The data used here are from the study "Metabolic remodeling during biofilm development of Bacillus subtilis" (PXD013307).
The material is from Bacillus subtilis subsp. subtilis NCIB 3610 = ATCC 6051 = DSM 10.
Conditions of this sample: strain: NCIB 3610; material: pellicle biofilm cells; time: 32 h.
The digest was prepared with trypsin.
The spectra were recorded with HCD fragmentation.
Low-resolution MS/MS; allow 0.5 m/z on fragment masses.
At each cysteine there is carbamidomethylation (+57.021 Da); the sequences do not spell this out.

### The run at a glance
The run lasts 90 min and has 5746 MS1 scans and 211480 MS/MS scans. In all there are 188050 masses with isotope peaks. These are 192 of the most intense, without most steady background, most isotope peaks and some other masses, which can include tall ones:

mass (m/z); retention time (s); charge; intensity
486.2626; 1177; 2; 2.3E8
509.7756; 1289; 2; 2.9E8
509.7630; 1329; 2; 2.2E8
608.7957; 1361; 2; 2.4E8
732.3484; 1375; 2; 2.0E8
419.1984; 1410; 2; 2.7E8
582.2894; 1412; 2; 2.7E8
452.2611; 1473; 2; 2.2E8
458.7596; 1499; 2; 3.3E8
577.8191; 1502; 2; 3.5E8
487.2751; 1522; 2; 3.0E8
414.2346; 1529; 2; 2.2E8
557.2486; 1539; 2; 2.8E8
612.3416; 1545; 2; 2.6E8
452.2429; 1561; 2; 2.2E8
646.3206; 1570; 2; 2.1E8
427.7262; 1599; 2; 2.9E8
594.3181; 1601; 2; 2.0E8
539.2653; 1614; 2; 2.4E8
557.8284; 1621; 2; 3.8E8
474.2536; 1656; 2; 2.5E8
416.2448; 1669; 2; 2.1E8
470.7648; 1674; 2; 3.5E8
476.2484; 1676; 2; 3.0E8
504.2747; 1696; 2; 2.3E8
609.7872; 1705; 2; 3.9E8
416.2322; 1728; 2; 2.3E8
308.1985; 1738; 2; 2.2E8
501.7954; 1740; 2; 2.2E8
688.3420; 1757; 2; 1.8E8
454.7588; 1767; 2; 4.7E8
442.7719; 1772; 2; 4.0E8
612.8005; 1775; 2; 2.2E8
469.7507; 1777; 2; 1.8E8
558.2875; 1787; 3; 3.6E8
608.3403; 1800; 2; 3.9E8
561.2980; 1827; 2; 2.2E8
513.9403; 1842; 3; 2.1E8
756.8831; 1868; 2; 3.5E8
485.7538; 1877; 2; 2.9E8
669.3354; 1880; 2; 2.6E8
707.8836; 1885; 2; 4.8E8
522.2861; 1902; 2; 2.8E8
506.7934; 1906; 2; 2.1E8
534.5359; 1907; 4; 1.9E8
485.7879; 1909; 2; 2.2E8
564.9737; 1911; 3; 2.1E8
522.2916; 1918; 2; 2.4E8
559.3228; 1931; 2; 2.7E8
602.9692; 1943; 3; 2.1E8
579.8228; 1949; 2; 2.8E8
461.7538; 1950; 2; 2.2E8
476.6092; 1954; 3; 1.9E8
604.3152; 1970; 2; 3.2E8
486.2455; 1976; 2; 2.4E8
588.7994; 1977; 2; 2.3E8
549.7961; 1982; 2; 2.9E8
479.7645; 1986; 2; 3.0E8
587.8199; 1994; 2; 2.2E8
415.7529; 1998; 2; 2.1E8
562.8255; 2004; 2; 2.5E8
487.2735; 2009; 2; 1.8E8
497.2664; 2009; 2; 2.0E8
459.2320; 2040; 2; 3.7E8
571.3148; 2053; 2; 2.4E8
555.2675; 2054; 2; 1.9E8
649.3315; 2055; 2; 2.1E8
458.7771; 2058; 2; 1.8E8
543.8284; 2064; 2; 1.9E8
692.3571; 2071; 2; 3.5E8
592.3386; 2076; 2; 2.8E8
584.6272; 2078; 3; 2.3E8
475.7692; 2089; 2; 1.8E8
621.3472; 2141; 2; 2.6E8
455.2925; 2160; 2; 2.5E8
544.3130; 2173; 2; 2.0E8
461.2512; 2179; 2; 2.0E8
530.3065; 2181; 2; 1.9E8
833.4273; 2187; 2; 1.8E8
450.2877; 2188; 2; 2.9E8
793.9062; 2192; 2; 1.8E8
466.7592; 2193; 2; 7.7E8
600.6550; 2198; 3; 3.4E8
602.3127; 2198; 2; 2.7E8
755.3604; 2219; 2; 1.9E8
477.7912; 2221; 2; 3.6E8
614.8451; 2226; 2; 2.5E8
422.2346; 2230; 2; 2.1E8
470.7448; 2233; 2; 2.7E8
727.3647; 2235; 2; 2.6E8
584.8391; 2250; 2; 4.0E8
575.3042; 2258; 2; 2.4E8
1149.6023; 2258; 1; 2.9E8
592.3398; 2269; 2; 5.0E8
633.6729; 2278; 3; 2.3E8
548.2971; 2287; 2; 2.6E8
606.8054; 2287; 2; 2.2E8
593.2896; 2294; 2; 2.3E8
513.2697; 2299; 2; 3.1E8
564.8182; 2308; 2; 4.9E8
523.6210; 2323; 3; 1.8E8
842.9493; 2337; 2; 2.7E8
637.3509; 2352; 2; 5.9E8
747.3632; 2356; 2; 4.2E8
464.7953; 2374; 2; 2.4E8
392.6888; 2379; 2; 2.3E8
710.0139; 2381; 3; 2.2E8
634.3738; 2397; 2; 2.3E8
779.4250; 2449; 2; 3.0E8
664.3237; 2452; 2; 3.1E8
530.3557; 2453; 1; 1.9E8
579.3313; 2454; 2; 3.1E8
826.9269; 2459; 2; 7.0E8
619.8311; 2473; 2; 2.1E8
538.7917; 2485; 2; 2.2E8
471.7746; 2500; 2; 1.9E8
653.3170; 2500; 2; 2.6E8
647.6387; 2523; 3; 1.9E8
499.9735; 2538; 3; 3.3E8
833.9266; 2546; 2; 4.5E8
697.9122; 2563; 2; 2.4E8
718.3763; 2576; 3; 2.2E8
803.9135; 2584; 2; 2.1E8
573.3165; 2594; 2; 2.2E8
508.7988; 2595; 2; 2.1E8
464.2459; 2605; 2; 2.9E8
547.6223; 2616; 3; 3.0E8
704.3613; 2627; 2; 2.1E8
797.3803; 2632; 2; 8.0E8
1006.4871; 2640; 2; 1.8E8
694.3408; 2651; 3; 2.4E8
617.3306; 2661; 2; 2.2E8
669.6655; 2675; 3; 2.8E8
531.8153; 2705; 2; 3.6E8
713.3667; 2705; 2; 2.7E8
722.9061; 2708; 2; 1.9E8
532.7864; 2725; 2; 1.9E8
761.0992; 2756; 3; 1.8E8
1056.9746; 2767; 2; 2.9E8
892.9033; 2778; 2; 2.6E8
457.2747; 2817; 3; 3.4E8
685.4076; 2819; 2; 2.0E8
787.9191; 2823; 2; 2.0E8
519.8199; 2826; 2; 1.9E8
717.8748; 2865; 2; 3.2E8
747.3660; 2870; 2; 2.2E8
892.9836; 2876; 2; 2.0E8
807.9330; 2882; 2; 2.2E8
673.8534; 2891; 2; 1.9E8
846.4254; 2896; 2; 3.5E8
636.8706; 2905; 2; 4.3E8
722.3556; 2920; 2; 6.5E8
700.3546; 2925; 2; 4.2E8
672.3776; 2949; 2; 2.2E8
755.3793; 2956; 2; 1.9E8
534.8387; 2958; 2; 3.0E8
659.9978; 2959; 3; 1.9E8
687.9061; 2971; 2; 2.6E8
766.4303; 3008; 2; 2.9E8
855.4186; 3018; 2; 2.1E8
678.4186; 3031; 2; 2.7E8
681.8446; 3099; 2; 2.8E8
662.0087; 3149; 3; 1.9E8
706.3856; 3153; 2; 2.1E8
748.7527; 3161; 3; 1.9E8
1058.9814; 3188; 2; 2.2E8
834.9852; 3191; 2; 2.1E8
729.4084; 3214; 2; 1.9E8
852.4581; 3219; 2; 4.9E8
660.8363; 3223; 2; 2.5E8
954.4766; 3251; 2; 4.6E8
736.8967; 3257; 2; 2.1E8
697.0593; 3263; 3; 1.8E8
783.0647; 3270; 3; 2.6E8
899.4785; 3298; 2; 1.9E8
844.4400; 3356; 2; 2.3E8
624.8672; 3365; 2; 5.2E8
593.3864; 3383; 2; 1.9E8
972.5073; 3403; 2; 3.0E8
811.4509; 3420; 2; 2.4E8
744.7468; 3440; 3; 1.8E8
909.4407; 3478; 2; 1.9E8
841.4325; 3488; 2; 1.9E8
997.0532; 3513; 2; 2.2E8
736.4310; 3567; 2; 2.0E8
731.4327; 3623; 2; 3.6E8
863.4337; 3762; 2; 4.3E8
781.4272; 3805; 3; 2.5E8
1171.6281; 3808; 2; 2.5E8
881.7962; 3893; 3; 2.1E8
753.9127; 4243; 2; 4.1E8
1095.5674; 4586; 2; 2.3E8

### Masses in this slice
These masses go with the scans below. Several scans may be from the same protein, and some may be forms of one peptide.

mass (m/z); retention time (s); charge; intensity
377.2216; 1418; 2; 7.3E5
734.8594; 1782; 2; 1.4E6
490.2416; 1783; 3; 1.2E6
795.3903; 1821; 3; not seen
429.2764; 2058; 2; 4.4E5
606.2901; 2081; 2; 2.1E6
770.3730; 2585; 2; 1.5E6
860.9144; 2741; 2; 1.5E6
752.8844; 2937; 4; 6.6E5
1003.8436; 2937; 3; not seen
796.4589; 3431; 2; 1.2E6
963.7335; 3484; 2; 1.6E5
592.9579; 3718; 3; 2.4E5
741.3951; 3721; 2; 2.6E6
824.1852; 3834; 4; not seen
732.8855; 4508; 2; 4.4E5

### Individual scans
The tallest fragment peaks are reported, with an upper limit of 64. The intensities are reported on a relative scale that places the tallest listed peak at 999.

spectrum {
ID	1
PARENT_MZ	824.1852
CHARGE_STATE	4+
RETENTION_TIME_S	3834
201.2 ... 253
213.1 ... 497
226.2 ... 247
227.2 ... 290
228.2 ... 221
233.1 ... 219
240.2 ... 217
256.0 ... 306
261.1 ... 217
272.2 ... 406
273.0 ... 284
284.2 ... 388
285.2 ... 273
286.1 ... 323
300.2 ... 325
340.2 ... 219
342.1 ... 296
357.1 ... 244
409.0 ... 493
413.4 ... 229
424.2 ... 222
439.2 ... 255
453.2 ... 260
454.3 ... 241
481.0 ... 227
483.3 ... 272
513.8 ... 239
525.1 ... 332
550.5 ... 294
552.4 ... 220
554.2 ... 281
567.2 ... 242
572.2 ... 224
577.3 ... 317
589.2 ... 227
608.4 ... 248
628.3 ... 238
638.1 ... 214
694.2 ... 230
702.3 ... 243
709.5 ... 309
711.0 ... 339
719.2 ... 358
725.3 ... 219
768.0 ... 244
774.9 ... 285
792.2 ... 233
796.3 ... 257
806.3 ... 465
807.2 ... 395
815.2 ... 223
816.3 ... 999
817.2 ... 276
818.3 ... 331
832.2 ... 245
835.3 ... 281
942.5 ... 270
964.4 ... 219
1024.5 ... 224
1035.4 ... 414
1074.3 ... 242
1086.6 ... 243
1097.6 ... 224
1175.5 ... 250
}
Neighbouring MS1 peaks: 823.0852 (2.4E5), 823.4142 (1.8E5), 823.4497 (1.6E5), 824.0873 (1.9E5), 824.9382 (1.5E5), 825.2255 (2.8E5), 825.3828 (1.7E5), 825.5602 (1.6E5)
Peak assignments: 816.3 [y8] | 719.2 [y7] | 577.3 [y5] | 817.2 [y8 isotope] | 453.2 [b4] | 702.3 [y7-NH3] | 552.4 [b5] | 340.2 [b3]
Suggested sequence: LPELVLIGIEPENRLDEYTPWPAASLSDR
Match confidence: 90%
Runners-up: none found

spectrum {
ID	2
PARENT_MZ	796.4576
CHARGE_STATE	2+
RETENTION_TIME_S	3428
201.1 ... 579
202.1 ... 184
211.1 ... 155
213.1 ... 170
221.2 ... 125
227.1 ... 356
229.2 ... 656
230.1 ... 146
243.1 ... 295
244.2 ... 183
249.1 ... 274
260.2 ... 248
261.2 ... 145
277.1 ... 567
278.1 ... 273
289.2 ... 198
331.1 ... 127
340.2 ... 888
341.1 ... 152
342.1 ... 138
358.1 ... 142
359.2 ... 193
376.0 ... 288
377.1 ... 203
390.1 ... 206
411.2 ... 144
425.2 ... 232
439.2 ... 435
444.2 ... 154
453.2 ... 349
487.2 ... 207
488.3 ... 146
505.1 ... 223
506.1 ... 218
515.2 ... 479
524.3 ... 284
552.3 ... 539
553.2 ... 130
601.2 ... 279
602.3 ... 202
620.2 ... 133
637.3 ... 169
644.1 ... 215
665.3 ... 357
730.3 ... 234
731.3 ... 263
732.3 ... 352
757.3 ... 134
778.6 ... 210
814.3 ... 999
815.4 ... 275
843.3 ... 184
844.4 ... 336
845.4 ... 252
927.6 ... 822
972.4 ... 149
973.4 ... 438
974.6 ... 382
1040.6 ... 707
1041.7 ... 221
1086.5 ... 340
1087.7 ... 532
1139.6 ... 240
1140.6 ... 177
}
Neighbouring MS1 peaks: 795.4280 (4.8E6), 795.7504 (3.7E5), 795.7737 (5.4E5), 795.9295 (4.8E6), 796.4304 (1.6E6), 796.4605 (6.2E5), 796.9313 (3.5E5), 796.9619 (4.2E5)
Relative to scan 1, the neutral mass is about 1701.81 Da lighter. Recurring here: scan 1's b3, b4 and b5.
Peak assignments: 814.3 [y7] | 340.2 [b3] | 927.6 [y8] | 1040.6 [y9] | 552.3 [b5] | 515.2 [y4] | 665.3 [b6] | 453.2 [b4] | 524.3 [a5] | 815.4 [y7 isotope] | 1139.6 [y10] | 425.2 [a4] | 1041.7 [y9 isotope] | 644.1 [y5] | 778.6 [b7] | 289.2 [y2] | 1140.6 [y10 isotope] | 637.3 [a6] | 211.1 [b2] | 757.3 [y6] | 553.2 [b5 isotope]
Suggested sequence: LPELVLIGIEPENR
Match confidence: 99%
Runners-up: none found

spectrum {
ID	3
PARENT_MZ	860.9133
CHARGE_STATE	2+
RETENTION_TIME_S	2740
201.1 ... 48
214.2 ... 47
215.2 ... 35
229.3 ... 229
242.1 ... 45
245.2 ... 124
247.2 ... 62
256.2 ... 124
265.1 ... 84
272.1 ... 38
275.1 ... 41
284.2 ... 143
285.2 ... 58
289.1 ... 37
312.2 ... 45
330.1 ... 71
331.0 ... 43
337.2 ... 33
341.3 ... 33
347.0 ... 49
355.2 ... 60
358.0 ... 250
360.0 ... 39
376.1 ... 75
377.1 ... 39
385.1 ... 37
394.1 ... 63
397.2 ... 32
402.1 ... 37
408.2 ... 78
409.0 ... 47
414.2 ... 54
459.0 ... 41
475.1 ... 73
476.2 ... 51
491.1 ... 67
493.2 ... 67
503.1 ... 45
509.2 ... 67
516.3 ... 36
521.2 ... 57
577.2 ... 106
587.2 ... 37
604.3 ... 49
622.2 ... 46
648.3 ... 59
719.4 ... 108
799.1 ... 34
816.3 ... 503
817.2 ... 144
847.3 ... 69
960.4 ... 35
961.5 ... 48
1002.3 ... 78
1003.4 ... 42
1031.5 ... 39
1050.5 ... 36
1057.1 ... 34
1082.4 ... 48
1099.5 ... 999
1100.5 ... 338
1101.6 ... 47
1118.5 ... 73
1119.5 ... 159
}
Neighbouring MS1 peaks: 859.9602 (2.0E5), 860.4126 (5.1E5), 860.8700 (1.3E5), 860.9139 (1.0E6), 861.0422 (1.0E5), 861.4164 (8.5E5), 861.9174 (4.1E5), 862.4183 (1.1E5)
Peak assignments: 1099.5 [y10] | 816.3 [y8] | 1100.5 [y10 isotope] | 358.0 [b3] | 817.2 [y8 isotope] | 719.4 [y7 or b6] | 577.2 [y5] | 330.1 [a3] | 648.3 [y6] | 521.2 [b4] | 604.3 [b5-H2O] | 201.1 [a2] | 1082.4 [y10-NH3] | 622.2 [b5] | 503.1 [b4-H2O] | 377.1 [y3] | 272.1 [y2-H2O]
Suggested sequence: LDEYTPWPAASLSDR
Match confidence: 99%
Runners-up: none found

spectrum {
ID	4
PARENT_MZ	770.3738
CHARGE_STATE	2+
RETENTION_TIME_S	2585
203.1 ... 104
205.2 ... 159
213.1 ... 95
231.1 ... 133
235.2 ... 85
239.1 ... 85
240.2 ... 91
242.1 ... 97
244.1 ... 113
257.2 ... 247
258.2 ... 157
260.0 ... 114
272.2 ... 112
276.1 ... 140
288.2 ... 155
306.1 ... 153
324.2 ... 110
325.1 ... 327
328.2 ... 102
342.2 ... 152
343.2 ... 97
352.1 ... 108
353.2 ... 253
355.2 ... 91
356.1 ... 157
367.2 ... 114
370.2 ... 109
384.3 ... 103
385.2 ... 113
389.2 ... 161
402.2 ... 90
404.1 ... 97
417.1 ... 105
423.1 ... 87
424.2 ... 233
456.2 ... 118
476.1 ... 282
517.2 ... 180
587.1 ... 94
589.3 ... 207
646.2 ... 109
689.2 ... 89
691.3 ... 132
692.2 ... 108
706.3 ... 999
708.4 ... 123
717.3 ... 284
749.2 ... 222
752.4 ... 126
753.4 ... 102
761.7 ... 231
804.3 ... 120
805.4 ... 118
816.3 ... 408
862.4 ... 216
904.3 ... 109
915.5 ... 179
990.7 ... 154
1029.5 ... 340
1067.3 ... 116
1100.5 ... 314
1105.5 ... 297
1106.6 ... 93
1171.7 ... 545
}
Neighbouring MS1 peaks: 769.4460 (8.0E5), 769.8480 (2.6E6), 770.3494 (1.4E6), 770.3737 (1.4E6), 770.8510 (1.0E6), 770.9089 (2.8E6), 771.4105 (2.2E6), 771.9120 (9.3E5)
Peak assignments: 1105.5 [y9] | 476.1 [y4] | 749.2 [y6] | 862.4 [y7] | 589.3 [y5] | 389.2 [y3] | 205.2 [b2] | 288.2 [b3-H2O] | 306.1 [b3] | 276.1 [y2] | 417.1 [b4-H2O] | 1106.6 [y9 isotope]
Suggested sequence: GFTEDQLCLSIEK
Match confidence: 99%
Runners-up: none found

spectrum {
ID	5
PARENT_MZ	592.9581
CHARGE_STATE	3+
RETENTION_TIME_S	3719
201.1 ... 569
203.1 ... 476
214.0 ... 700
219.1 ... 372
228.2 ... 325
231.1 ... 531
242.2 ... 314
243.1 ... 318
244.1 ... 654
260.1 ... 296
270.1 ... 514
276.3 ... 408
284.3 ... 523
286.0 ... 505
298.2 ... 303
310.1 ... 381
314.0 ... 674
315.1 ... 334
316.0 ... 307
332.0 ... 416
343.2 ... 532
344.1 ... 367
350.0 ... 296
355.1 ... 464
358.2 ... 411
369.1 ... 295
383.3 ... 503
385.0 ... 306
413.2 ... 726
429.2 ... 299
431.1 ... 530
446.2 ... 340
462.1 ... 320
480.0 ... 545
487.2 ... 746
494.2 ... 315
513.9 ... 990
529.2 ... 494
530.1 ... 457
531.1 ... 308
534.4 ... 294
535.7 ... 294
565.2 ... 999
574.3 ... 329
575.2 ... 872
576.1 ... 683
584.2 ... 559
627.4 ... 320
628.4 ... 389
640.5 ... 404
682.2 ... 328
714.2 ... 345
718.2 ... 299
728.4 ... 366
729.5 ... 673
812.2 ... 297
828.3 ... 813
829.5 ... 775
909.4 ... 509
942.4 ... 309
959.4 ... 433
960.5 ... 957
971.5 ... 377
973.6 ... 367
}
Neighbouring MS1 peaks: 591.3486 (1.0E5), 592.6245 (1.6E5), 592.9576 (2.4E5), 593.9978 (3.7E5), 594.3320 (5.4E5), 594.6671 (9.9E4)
Peak assignments: none made
Suggested sequence: none found

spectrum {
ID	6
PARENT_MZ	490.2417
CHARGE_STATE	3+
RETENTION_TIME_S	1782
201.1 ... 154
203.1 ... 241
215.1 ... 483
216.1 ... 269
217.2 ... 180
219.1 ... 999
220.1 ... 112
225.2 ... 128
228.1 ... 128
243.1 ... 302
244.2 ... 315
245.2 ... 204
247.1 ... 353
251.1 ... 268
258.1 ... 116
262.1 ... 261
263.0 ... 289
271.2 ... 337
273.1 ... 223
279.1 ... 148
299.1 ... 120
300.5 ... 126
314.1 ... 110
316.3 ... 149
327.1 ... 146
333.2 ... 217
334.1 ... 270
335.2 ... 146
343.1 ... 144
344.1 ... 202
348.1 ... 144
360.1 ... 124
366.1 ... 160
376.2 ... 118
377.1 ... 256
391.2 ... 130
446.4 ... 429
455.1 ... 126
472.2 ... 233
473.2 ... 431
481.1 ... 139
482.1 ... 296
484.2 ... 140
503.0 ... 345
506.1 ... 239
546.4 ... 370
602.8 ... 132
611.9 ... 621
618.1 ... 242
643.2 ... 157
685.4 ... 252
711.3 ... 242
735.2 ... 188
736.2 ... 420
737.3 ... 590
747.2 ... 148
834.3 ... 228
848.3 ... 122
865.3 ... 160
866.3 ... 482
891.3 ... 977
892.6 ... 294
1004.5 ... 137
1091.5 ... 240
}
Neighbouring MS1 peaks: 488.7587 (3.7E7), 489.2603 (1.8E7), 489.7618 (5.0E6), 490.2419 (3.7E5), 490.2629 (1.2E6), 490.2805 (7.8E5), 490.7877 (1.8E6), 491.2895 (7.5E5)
Peak assignments: 219.1 [a2] | 891.3 [y8] | 611.9 [y11++] | 446.4 [y8++] | 546.4 [y10++] | 247.1 [b2] | 503.0 [y9++] | 685.4 [y12++] | 618.1 [y5] | 1091.5 [y10] | 834.3 [y7] | 279.1 [y7+++] | 747.2 [y6] | 1004.5 [y9] | 360.1 [b3-H2O] | 258.1 [y2-H2O]
Suggested sequence: VFMSIGSEEGREK
Match confidence: 99%
Runners-up: none found

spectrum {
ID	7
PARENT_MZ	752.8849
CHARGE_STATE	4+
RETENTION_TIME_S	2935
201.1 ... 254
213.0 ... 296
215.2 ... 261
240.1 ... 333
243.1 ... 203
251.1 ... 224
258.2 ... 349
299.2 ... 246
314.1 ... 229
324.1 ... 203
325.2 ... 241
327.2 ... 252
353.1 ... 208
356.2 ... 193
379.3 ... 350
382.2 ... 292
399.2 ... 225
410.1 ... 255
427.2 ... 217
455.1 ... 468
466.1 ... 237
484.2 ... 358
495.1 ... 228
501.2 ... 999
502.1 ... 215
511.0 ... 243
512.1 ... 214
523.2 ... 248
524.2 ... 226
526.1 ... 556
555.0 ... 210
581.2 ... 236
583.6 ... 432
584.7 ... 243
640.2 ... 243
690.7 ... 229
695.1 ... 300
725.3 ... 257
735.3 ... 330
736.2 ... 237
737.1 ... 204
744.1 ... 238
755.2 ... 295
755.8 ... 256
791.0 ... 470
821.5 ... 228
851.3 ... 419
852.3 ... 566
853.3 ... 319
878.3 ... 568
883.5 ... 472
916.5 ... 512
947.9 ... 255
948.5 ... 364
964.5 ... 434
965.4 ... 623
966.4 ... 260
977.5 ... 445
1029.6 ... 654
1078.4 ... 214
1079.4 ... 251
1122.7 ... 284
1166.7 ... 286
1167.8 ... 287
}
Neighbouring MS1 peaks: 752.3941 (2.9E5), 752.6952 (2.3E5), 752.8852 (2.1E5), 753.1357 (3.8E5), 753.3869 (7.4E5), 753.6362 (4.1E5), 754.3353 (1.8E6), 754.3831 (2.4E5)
Peak assignments: 501.2 [y5] | 1029.6 [y10] | 916.5 [y9] | 883.5 [y17++] | 791.0 [y15++] | 851.3 [y23+++] | 258.2 [b3] | 240.1 [b3-H2O] | 1166.7 [y11] | 1122.7 [y20++] | 755.8 [y14++] | 947.9 [y18++] | 251.1 [y5++] | 502.1 [y5 isotope]
Suggested sequence: IGSISGSYWYENAAETIHISSLKPGTAR
Match confidence: 99%
Runners-up: none found

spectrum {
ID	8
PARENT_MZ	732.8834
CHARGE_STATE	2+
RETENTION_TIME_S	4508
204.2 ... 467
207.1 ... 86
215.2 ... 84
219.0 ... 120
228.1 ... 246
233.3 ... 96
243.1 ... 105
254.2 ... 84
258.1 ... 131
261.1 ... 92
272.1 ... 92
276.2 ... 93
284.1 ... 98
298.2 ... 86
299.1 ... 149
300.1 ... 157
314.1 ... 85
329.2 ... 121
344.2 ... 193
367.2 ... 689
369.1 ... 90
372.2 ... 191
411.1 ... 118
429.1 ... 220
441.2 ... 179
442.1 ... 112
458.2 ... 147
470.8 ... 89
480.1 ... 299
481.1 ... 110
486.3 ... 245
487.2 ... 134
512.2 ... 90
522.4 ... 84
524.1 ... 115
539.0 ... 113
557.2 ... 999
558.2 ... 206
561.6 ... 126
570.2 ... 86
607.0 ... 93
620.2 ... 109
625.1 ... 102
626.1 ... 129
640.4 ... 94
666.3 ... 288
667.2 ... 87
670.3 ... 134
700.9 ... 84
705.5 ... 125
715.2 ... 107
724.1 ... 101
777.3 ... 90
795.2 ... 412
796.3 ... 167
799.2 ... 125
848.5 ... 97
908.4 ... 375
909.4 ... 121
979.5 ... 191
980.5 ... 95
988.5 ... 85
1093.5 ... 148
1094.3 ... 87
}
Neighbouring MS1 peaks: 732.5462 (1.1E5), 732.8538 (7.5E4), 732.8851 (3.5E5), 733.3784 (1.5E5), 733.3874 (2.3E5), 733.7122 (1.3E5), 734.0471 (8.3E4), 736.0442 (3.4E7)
Peak assignments: 557.2 [b5] | 367.2 [y3] | 204.2 [y2] | 795.2 [y6] | 908.4 [y7] | 666.3 [y5] | 486.3 [b4] | 558.2 [b5 isotope] | 344.2 [a3] | 372.2 [b3] | 979.5 [y8] | 796.3 [y6 isotope] | 1093.5 [y9] | 458.2 [a4] | 670.3 [b6] | 909.4 [y7 isotope] | 980.5 [y8 isotope] | 667.2 [y5 isotope]
Suggested sequence: (pyro)-QFINALEWLYGK
Match confidence: 99%
Runners-up: none found

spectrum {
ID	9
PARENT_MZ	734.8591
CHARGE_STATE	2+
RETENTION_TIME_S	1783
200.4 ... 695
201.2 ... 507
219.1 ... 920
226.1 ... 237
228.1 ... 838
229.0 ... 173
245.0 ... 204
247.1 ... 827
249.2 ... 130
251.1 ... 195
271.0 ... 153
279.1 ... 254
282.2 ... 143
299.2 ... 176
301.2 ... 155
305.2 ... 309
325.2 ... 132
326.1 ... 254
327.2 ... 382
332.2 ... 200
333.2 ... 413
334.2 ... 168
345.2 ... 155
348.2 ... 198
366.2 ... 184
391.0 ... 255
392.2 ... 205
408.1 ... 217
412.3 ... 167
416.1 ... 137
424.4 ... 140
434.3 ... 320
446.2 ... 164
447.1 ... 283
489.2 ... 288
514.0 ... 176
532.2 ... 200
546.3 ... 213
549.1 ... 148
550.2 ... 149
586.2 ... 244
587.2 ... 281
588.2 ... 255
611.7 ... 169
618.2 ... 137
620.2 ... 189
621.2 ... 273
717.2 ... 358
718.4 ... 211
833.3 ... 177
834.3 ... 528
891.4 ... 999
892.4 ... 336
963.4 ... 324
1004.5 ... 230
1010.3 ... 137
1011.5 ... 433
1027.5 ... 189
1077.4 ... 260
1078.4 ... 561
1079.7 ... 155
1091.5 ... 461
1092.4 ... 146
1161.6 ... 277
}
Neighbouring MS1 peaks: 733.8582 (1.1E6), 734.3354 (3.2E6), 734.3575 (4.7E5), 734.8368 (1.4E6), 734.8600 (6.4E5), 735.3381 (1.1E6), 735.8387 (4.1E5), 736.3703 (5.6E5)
The same neutral mass as scan 6, in a different charge state and at about the same time. The peaks in common include that scan's b2, y5, y7, y8, y8++, y9, y10 and y10++.
Peak assignments: 891.4 [y8] | 219.1 [a2] | 247.1 [b2] | 834.3 [y7] | 1091.5 [y10] | 892.4 [y8 isotope] | 489.2 [y4] | 447.1 [b4-H2O] | 1004.5 [y9] | 546.3 [y10++] | 833.3 [b8-H2O] | 446.2 [y8++] | 1092.4 [y10 isotope] | 618.2 [y5]
Suggested sequence: VFMSIGSEEGREK
Match confidence: 99%
Runners-up: none found

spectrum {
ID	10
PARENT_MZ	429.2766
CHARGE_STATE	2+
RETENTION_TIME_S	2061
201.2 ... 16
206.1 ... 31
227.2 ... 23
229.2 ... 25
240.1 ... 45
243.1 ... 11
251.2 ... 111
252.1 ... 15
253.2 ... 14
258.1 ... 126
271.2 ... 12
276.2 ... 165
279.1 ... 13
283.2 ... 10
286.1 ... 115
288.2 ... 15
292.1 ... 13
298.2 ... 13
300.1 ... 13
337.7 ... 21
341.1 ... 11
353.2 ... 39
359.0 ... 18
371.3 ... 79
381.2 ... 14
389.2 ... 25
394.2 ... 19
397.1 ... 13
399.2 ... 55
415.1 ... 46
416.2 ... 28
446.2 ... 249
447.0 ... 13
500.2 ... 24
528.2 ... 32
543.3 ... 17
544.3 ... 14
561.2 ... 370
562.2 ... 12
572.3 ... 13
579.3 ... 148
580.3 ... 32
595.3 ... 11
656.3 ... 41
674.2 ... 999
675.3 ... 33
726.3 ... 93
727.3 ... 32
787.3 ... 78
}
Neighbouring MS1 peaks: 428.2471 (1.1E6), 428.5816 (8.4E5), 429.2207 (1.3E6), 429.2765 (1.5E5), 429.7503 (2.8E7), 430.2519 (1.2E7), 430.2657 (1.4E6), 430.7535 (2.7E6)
Peak assignments: 258.1 [b3] | 286.1 [b6++] | 726.3 [b8] | 371.3 [b4] | 240.1 [b3-H2O] | 353.2 [b4-H2O] | 727.3 [b8 isotope]
Suggested sequence: SVAIKAVGL
Match confidence: 45%
Runners-up: something else (55%)

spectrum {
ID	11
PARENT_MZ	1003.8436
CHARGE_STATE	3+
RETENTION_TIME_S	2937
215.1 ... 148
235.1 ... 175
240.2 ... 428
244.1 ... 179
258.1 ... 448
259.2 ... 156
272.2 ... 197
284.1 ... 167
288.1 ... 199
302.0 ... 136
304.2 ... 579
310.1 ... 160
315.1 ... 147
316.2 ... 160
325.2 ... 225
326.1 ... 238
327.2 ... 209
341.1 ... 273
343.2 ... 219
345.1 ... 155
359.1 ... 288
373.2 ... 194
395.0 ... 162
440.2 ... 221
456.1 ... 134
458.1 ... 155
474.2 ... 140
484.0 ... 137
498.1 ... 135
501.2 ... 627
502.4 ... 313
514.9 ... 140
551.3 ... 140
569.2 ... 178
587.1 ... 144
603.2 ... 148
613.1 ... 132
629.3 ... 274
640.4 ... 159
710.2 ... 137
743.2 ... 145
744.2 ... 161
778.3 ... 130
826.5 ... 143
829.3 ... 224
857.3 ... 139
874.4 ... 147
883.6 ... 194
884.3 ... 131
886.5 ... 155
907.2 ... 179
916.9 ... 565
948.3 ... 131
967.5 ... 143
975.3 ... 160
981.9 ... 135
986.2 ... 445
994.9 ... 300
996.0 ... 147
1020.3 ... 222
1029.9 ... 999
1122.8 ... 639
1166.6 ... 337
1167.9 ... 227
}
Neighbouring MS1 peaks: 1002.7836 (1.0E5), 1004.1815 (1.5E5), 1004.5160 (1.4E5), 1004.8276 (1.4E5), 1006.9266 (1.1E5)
Peak assignments: 1029.9 [y19++] | 1122.8 [y20++] | 501.2 [y5] | 258.1 [b3] | 240.2 [b3-H2O] | 1166.6 [y11] | 629.3 [y6] | 829.3 [y8] | 440.2 [b5-H2O] | 883.6 [y17++] | 640.4 [y12++] | 458.1 [b5] | 315.1 [y6++] | 826.5 [y16++] | 948.3 [y18++]
Suggested sequence: IGSISGSYWYENAAETIHISSLKPGTAR via the M+1 peak
Match confidence: 95%
Runners-up: none found

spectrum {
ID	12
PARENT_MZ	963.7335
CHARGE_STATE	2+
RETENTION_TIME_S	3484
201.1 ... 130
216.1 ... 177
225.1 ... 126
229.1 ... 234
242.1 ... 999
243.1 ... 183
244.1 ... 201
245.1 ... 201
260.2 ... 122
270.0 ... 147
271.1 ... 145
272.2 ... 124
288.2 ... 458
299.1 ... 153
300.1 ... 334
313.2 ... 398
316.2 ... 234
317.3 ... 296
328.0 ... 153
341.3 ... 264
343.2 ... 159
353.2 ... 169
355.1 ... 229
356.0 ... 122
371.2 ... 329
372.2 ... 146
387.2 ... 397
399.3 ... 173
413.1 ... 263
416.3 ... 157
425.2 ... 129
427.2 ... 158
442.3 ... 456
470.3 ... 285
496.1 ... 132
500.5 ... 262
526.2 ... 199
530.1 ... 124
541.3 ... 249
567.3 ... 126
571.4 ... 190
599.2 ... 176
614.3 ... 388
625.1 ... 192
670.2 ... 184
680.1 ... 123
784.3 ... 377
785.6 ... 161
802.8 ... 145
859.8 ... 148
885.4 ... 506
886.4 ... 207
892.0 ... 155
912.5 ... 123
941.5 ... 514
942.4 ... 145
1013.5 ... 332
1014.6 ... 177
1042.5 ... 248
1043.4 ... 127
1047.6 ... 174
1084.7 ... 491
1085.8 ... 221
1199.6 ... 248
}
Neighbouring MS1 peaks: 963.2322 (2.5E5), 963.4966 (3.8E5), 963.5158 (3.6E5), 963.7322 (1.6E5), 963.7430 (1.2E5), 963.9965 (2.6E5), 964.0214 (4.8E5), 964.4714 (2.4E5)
Peak assignments: none made
Suggested sequence: not identified

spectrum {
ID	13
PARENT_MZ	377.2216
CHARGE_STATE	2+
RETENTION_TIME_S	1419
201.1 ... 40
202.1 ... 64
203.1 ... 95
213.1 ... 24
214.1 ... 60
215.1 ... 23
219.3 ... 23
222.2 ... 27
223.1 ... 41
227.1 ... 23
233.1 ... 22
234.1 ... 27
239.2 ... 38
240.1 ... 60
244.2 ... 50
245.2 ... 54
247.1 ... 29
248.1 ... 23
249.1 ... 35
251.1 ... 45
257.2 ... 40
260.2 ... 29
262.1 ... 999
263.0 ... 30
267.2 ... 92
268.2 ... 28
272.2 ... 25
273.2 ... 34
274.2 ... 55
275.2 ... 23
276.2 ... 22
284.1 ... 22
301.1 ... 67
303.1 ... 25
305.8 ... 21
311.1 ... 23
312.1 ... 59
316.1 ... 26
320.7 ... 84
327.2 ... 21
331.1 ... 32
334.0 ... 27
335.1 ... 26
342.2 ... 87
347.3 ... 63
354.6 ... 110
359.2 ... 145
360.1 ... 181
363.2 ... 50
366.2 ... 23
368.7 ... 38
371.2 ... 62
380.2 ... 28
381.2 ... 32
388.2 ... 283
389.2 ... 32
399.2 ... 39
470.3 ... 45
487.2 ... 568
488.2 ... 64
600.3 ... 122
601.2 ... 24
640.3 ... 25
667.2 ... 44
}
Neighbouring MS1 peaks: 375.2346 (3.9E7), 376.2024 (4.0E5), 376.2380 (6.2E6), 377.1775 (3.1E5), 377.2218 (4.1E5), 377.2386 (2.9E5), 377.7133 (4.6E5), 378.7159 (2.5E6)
Peak assignments: none made
Suggested sequence: unassigned

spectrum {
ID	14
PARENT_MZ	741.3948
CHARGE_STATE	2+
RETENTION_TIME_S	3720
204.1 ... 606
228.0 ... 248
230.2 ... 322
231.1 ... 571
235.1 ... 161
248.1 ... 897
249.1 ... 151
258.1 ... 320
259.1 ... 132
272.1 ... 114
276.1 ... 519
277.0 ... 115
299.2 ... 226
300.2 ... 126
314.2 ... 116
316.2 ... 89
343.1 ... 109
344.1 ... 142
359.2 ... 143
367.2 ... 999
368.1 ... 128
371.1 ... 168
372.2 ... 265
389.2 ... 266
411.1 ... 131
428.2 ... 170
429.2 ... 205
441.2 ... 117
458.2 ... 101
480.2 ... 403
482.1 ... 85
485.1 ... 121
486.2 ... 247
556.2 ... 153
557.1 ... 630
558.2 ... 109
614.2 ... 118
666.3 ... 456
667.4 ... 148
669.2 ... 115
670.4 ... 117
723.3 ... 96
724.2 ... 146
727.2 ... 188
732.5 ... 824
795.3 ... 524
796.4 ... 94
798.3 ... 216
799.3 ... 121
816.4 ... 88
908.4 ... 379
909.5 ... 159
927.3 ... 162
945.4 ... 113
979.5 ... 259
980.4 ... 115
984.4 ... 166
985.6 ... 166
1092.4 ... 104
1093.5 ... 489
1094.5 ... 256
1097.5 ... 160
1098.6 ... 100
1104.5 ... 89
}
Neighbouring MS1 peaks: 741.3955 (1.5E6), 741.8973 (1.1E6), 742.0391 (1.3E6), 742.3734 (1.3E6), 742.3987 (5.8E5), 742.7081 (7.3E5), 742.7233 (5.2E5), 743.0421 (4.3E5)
Against scan 8, this peptide measures about 17.02 Da heavier. Recurring here: scan 8's y2, y3, y5, y6, y7, y8 and y9. Moved by the same mass: that scan's b3 to 389.2.
Peak assignments: 367.2 [y3] | 248.1 [a2] | 732.5 [parent-H2O++] | 557.1 [b5-NH3] | 204.1 [y2] | 795.3 [y6] | 276.1 [b2] | 1093.5 [y9] | 666.3 [y5] | 480.2 [y4] | 908.4 [y7] | 258.1 [b2-H2O] | 389.2 [b3] | 372.2 [b3-NH3] | 979.5 [y8] | 1094.5 [y9 isotope] | 486.2 [b4-NH3] | 798.3 [b7-H2O] | 371.1 [b3-H2O] | 984.4 [b8-H2O] | 1097.5 [b9-H2O] | 909.5 [y7 isotope] | 556.2 [b5-H2O] | 667.4 [y5 isotope] | 368.1 [y3 isotope] | 485.1 [b4-H2O] | 670.4 [b6-NH3] | 980.4 [y8 isotope] | 558.2 [b5-NH3 isotope] | 1098.6 [b9-H2O isotope] | 796.4 [y6 isotope] | 816.4 [b7]
Suggested sequence: QFINALEWLYGK
Match confidence: 99%
Runners-up: none found

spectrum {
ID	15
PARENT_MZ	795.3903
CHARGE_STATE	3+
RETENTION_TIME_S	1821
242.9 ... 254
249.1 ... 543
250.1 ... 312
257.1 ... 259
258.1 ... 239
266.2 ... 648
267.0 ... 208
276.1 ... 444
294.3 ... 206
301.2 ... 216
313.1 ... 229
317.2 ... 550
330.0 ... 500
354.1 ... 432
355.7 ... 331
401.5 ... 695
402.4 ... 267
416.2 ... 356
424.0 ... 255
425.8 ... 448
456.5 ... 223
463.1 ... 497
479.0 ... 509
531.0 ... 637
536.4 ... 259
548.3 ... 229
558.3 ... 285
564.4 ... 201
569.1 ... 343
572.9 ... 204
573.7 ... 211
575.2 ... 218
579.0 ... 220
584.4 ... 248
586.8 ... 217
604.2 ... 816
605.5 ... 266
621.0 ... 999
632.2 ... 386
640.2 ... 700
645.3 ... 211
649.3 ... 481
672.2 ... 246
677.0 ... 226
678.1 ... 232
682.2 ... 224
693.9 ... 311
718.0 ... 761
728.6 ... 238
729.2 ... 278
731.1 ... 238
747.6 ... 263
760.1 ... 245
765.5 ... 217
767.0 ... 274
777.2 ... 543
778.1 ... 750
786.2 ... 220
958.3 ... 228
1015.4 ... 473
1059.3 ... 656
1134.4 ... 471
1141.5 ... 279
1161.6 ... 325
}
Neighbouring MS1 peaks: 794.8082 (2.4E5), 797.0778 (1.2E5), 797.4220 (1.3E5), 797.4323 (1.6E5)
Peak assignments: none made
Suggested sequence: no confident match

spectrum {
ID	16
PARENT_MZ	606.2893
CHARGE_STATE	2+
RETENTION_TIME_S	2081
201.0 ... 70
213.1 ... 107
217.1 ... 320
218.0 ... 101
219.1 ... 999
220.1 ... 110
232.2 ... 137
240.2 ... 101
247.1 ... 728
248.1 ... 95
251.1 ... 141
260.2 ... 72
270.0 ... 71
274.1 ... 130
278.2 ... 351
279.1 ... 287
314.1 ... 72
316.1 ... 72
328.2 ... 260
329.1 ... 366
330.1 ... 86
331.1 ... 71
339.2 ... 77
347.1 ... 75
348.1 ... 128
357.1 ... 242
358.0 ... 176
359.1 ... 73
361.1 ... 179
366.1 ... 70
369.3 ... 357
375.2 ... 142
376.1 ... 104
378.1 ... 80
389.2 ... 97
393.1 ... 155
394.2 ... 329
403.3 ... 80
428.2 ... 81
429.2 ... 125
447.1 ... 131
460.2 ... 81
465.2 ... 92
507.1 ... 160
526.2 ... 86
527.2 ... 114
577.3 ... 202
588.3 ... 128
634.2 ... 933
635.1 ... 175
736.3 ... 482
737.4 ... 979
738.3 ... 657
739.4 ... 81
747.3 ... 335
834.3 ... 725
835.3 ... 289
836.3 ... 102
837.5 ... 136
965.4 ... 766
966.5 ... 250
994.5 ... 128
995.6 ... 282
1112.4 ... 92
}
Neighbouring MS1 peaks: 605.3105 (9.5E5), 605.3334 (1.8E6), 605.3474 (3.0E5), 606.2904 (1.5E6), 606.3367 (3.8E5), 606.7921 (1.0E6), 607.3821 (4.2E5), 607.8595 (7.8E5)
Compared with scan 6, the neutral mass is about 257.14 Da lighter. Shared peaks include that scan's b2. Shifted by that mass: scan 6's y5 to 361.1 (y3 here), y7 to 577.3 (y5 here), y8 to 634.2 (y6 here), y9 to 747.3 (y7 here), y10 to 834.3 (y8 here).
Peak assignments: 219.1 [a2] | 634.2 [y6] | 965.4 [y9] | 247.1 [b2] | 834.3 [y8] | 747.3 [y7] | 835.3 [y8 isotope] | 966.5 [y9 isotope] | 577.3 [y5] | 361.1 [y3] | 635.1 [y6 isotope] | 232.2 [y2] | 447.1 [b4-H2O] | 465.2 [b4] | 1112.4 [y10] | 378.1 [b3]
Suggested sequence: VFMSIGSEEGR
Match confidence: 99%
Runners-up: none found

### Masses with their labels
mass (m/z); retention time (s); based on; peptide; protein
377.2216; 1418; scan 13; unknown; -
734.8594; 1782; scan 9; VFMSIGSEEGREK; ybbA
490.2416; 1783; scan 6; VFMSIGSEEGREK; ybbA
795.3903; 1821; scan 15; unknown; -
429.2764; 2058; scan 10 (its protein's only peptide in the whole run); SVAIKAVGL (only a guess); Uncharacterized protein (A0AC61YVU7), if the peptide is right (rests on one peptide)
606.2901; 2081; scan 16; VFMSIGSEEGR; ybbA
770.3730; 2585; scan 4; GFTEDQLCLSIEK; ybbA
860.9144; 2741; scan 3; LDEYTPWPAASLSDR; ybbA
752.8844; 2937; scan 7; IGSISGSYWYENAAETIHISSLKPGTAR; ybbA
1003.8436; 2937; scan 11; IGSISGSYWYENAAETIHISSLKPGTAR via the M+1 peak; ybbA
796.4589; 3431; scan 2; LPELVLIGIEPENR; ybbA
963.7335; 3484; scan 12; unknown; -
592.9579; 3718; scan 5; unknown; -
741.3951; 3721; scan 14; QFINALEWLYGK; ybbA
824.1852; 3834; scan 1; LPELVLIGIEPENRLDEYTPWPAASLSDR; ybbA
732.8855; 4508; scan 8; (pyro)-QFINALEWLYGK; ybbA

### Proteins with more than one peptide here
- Scans 1, 2, 3, 4, 6, 7, 8, 9, 11, 14 and 16: 8 peptides of Uncharacterized protein YbbA (ybbA, P55192). These scans cover residues 58-86, 148-188, 210-222 and 234-245 of its 250 residues.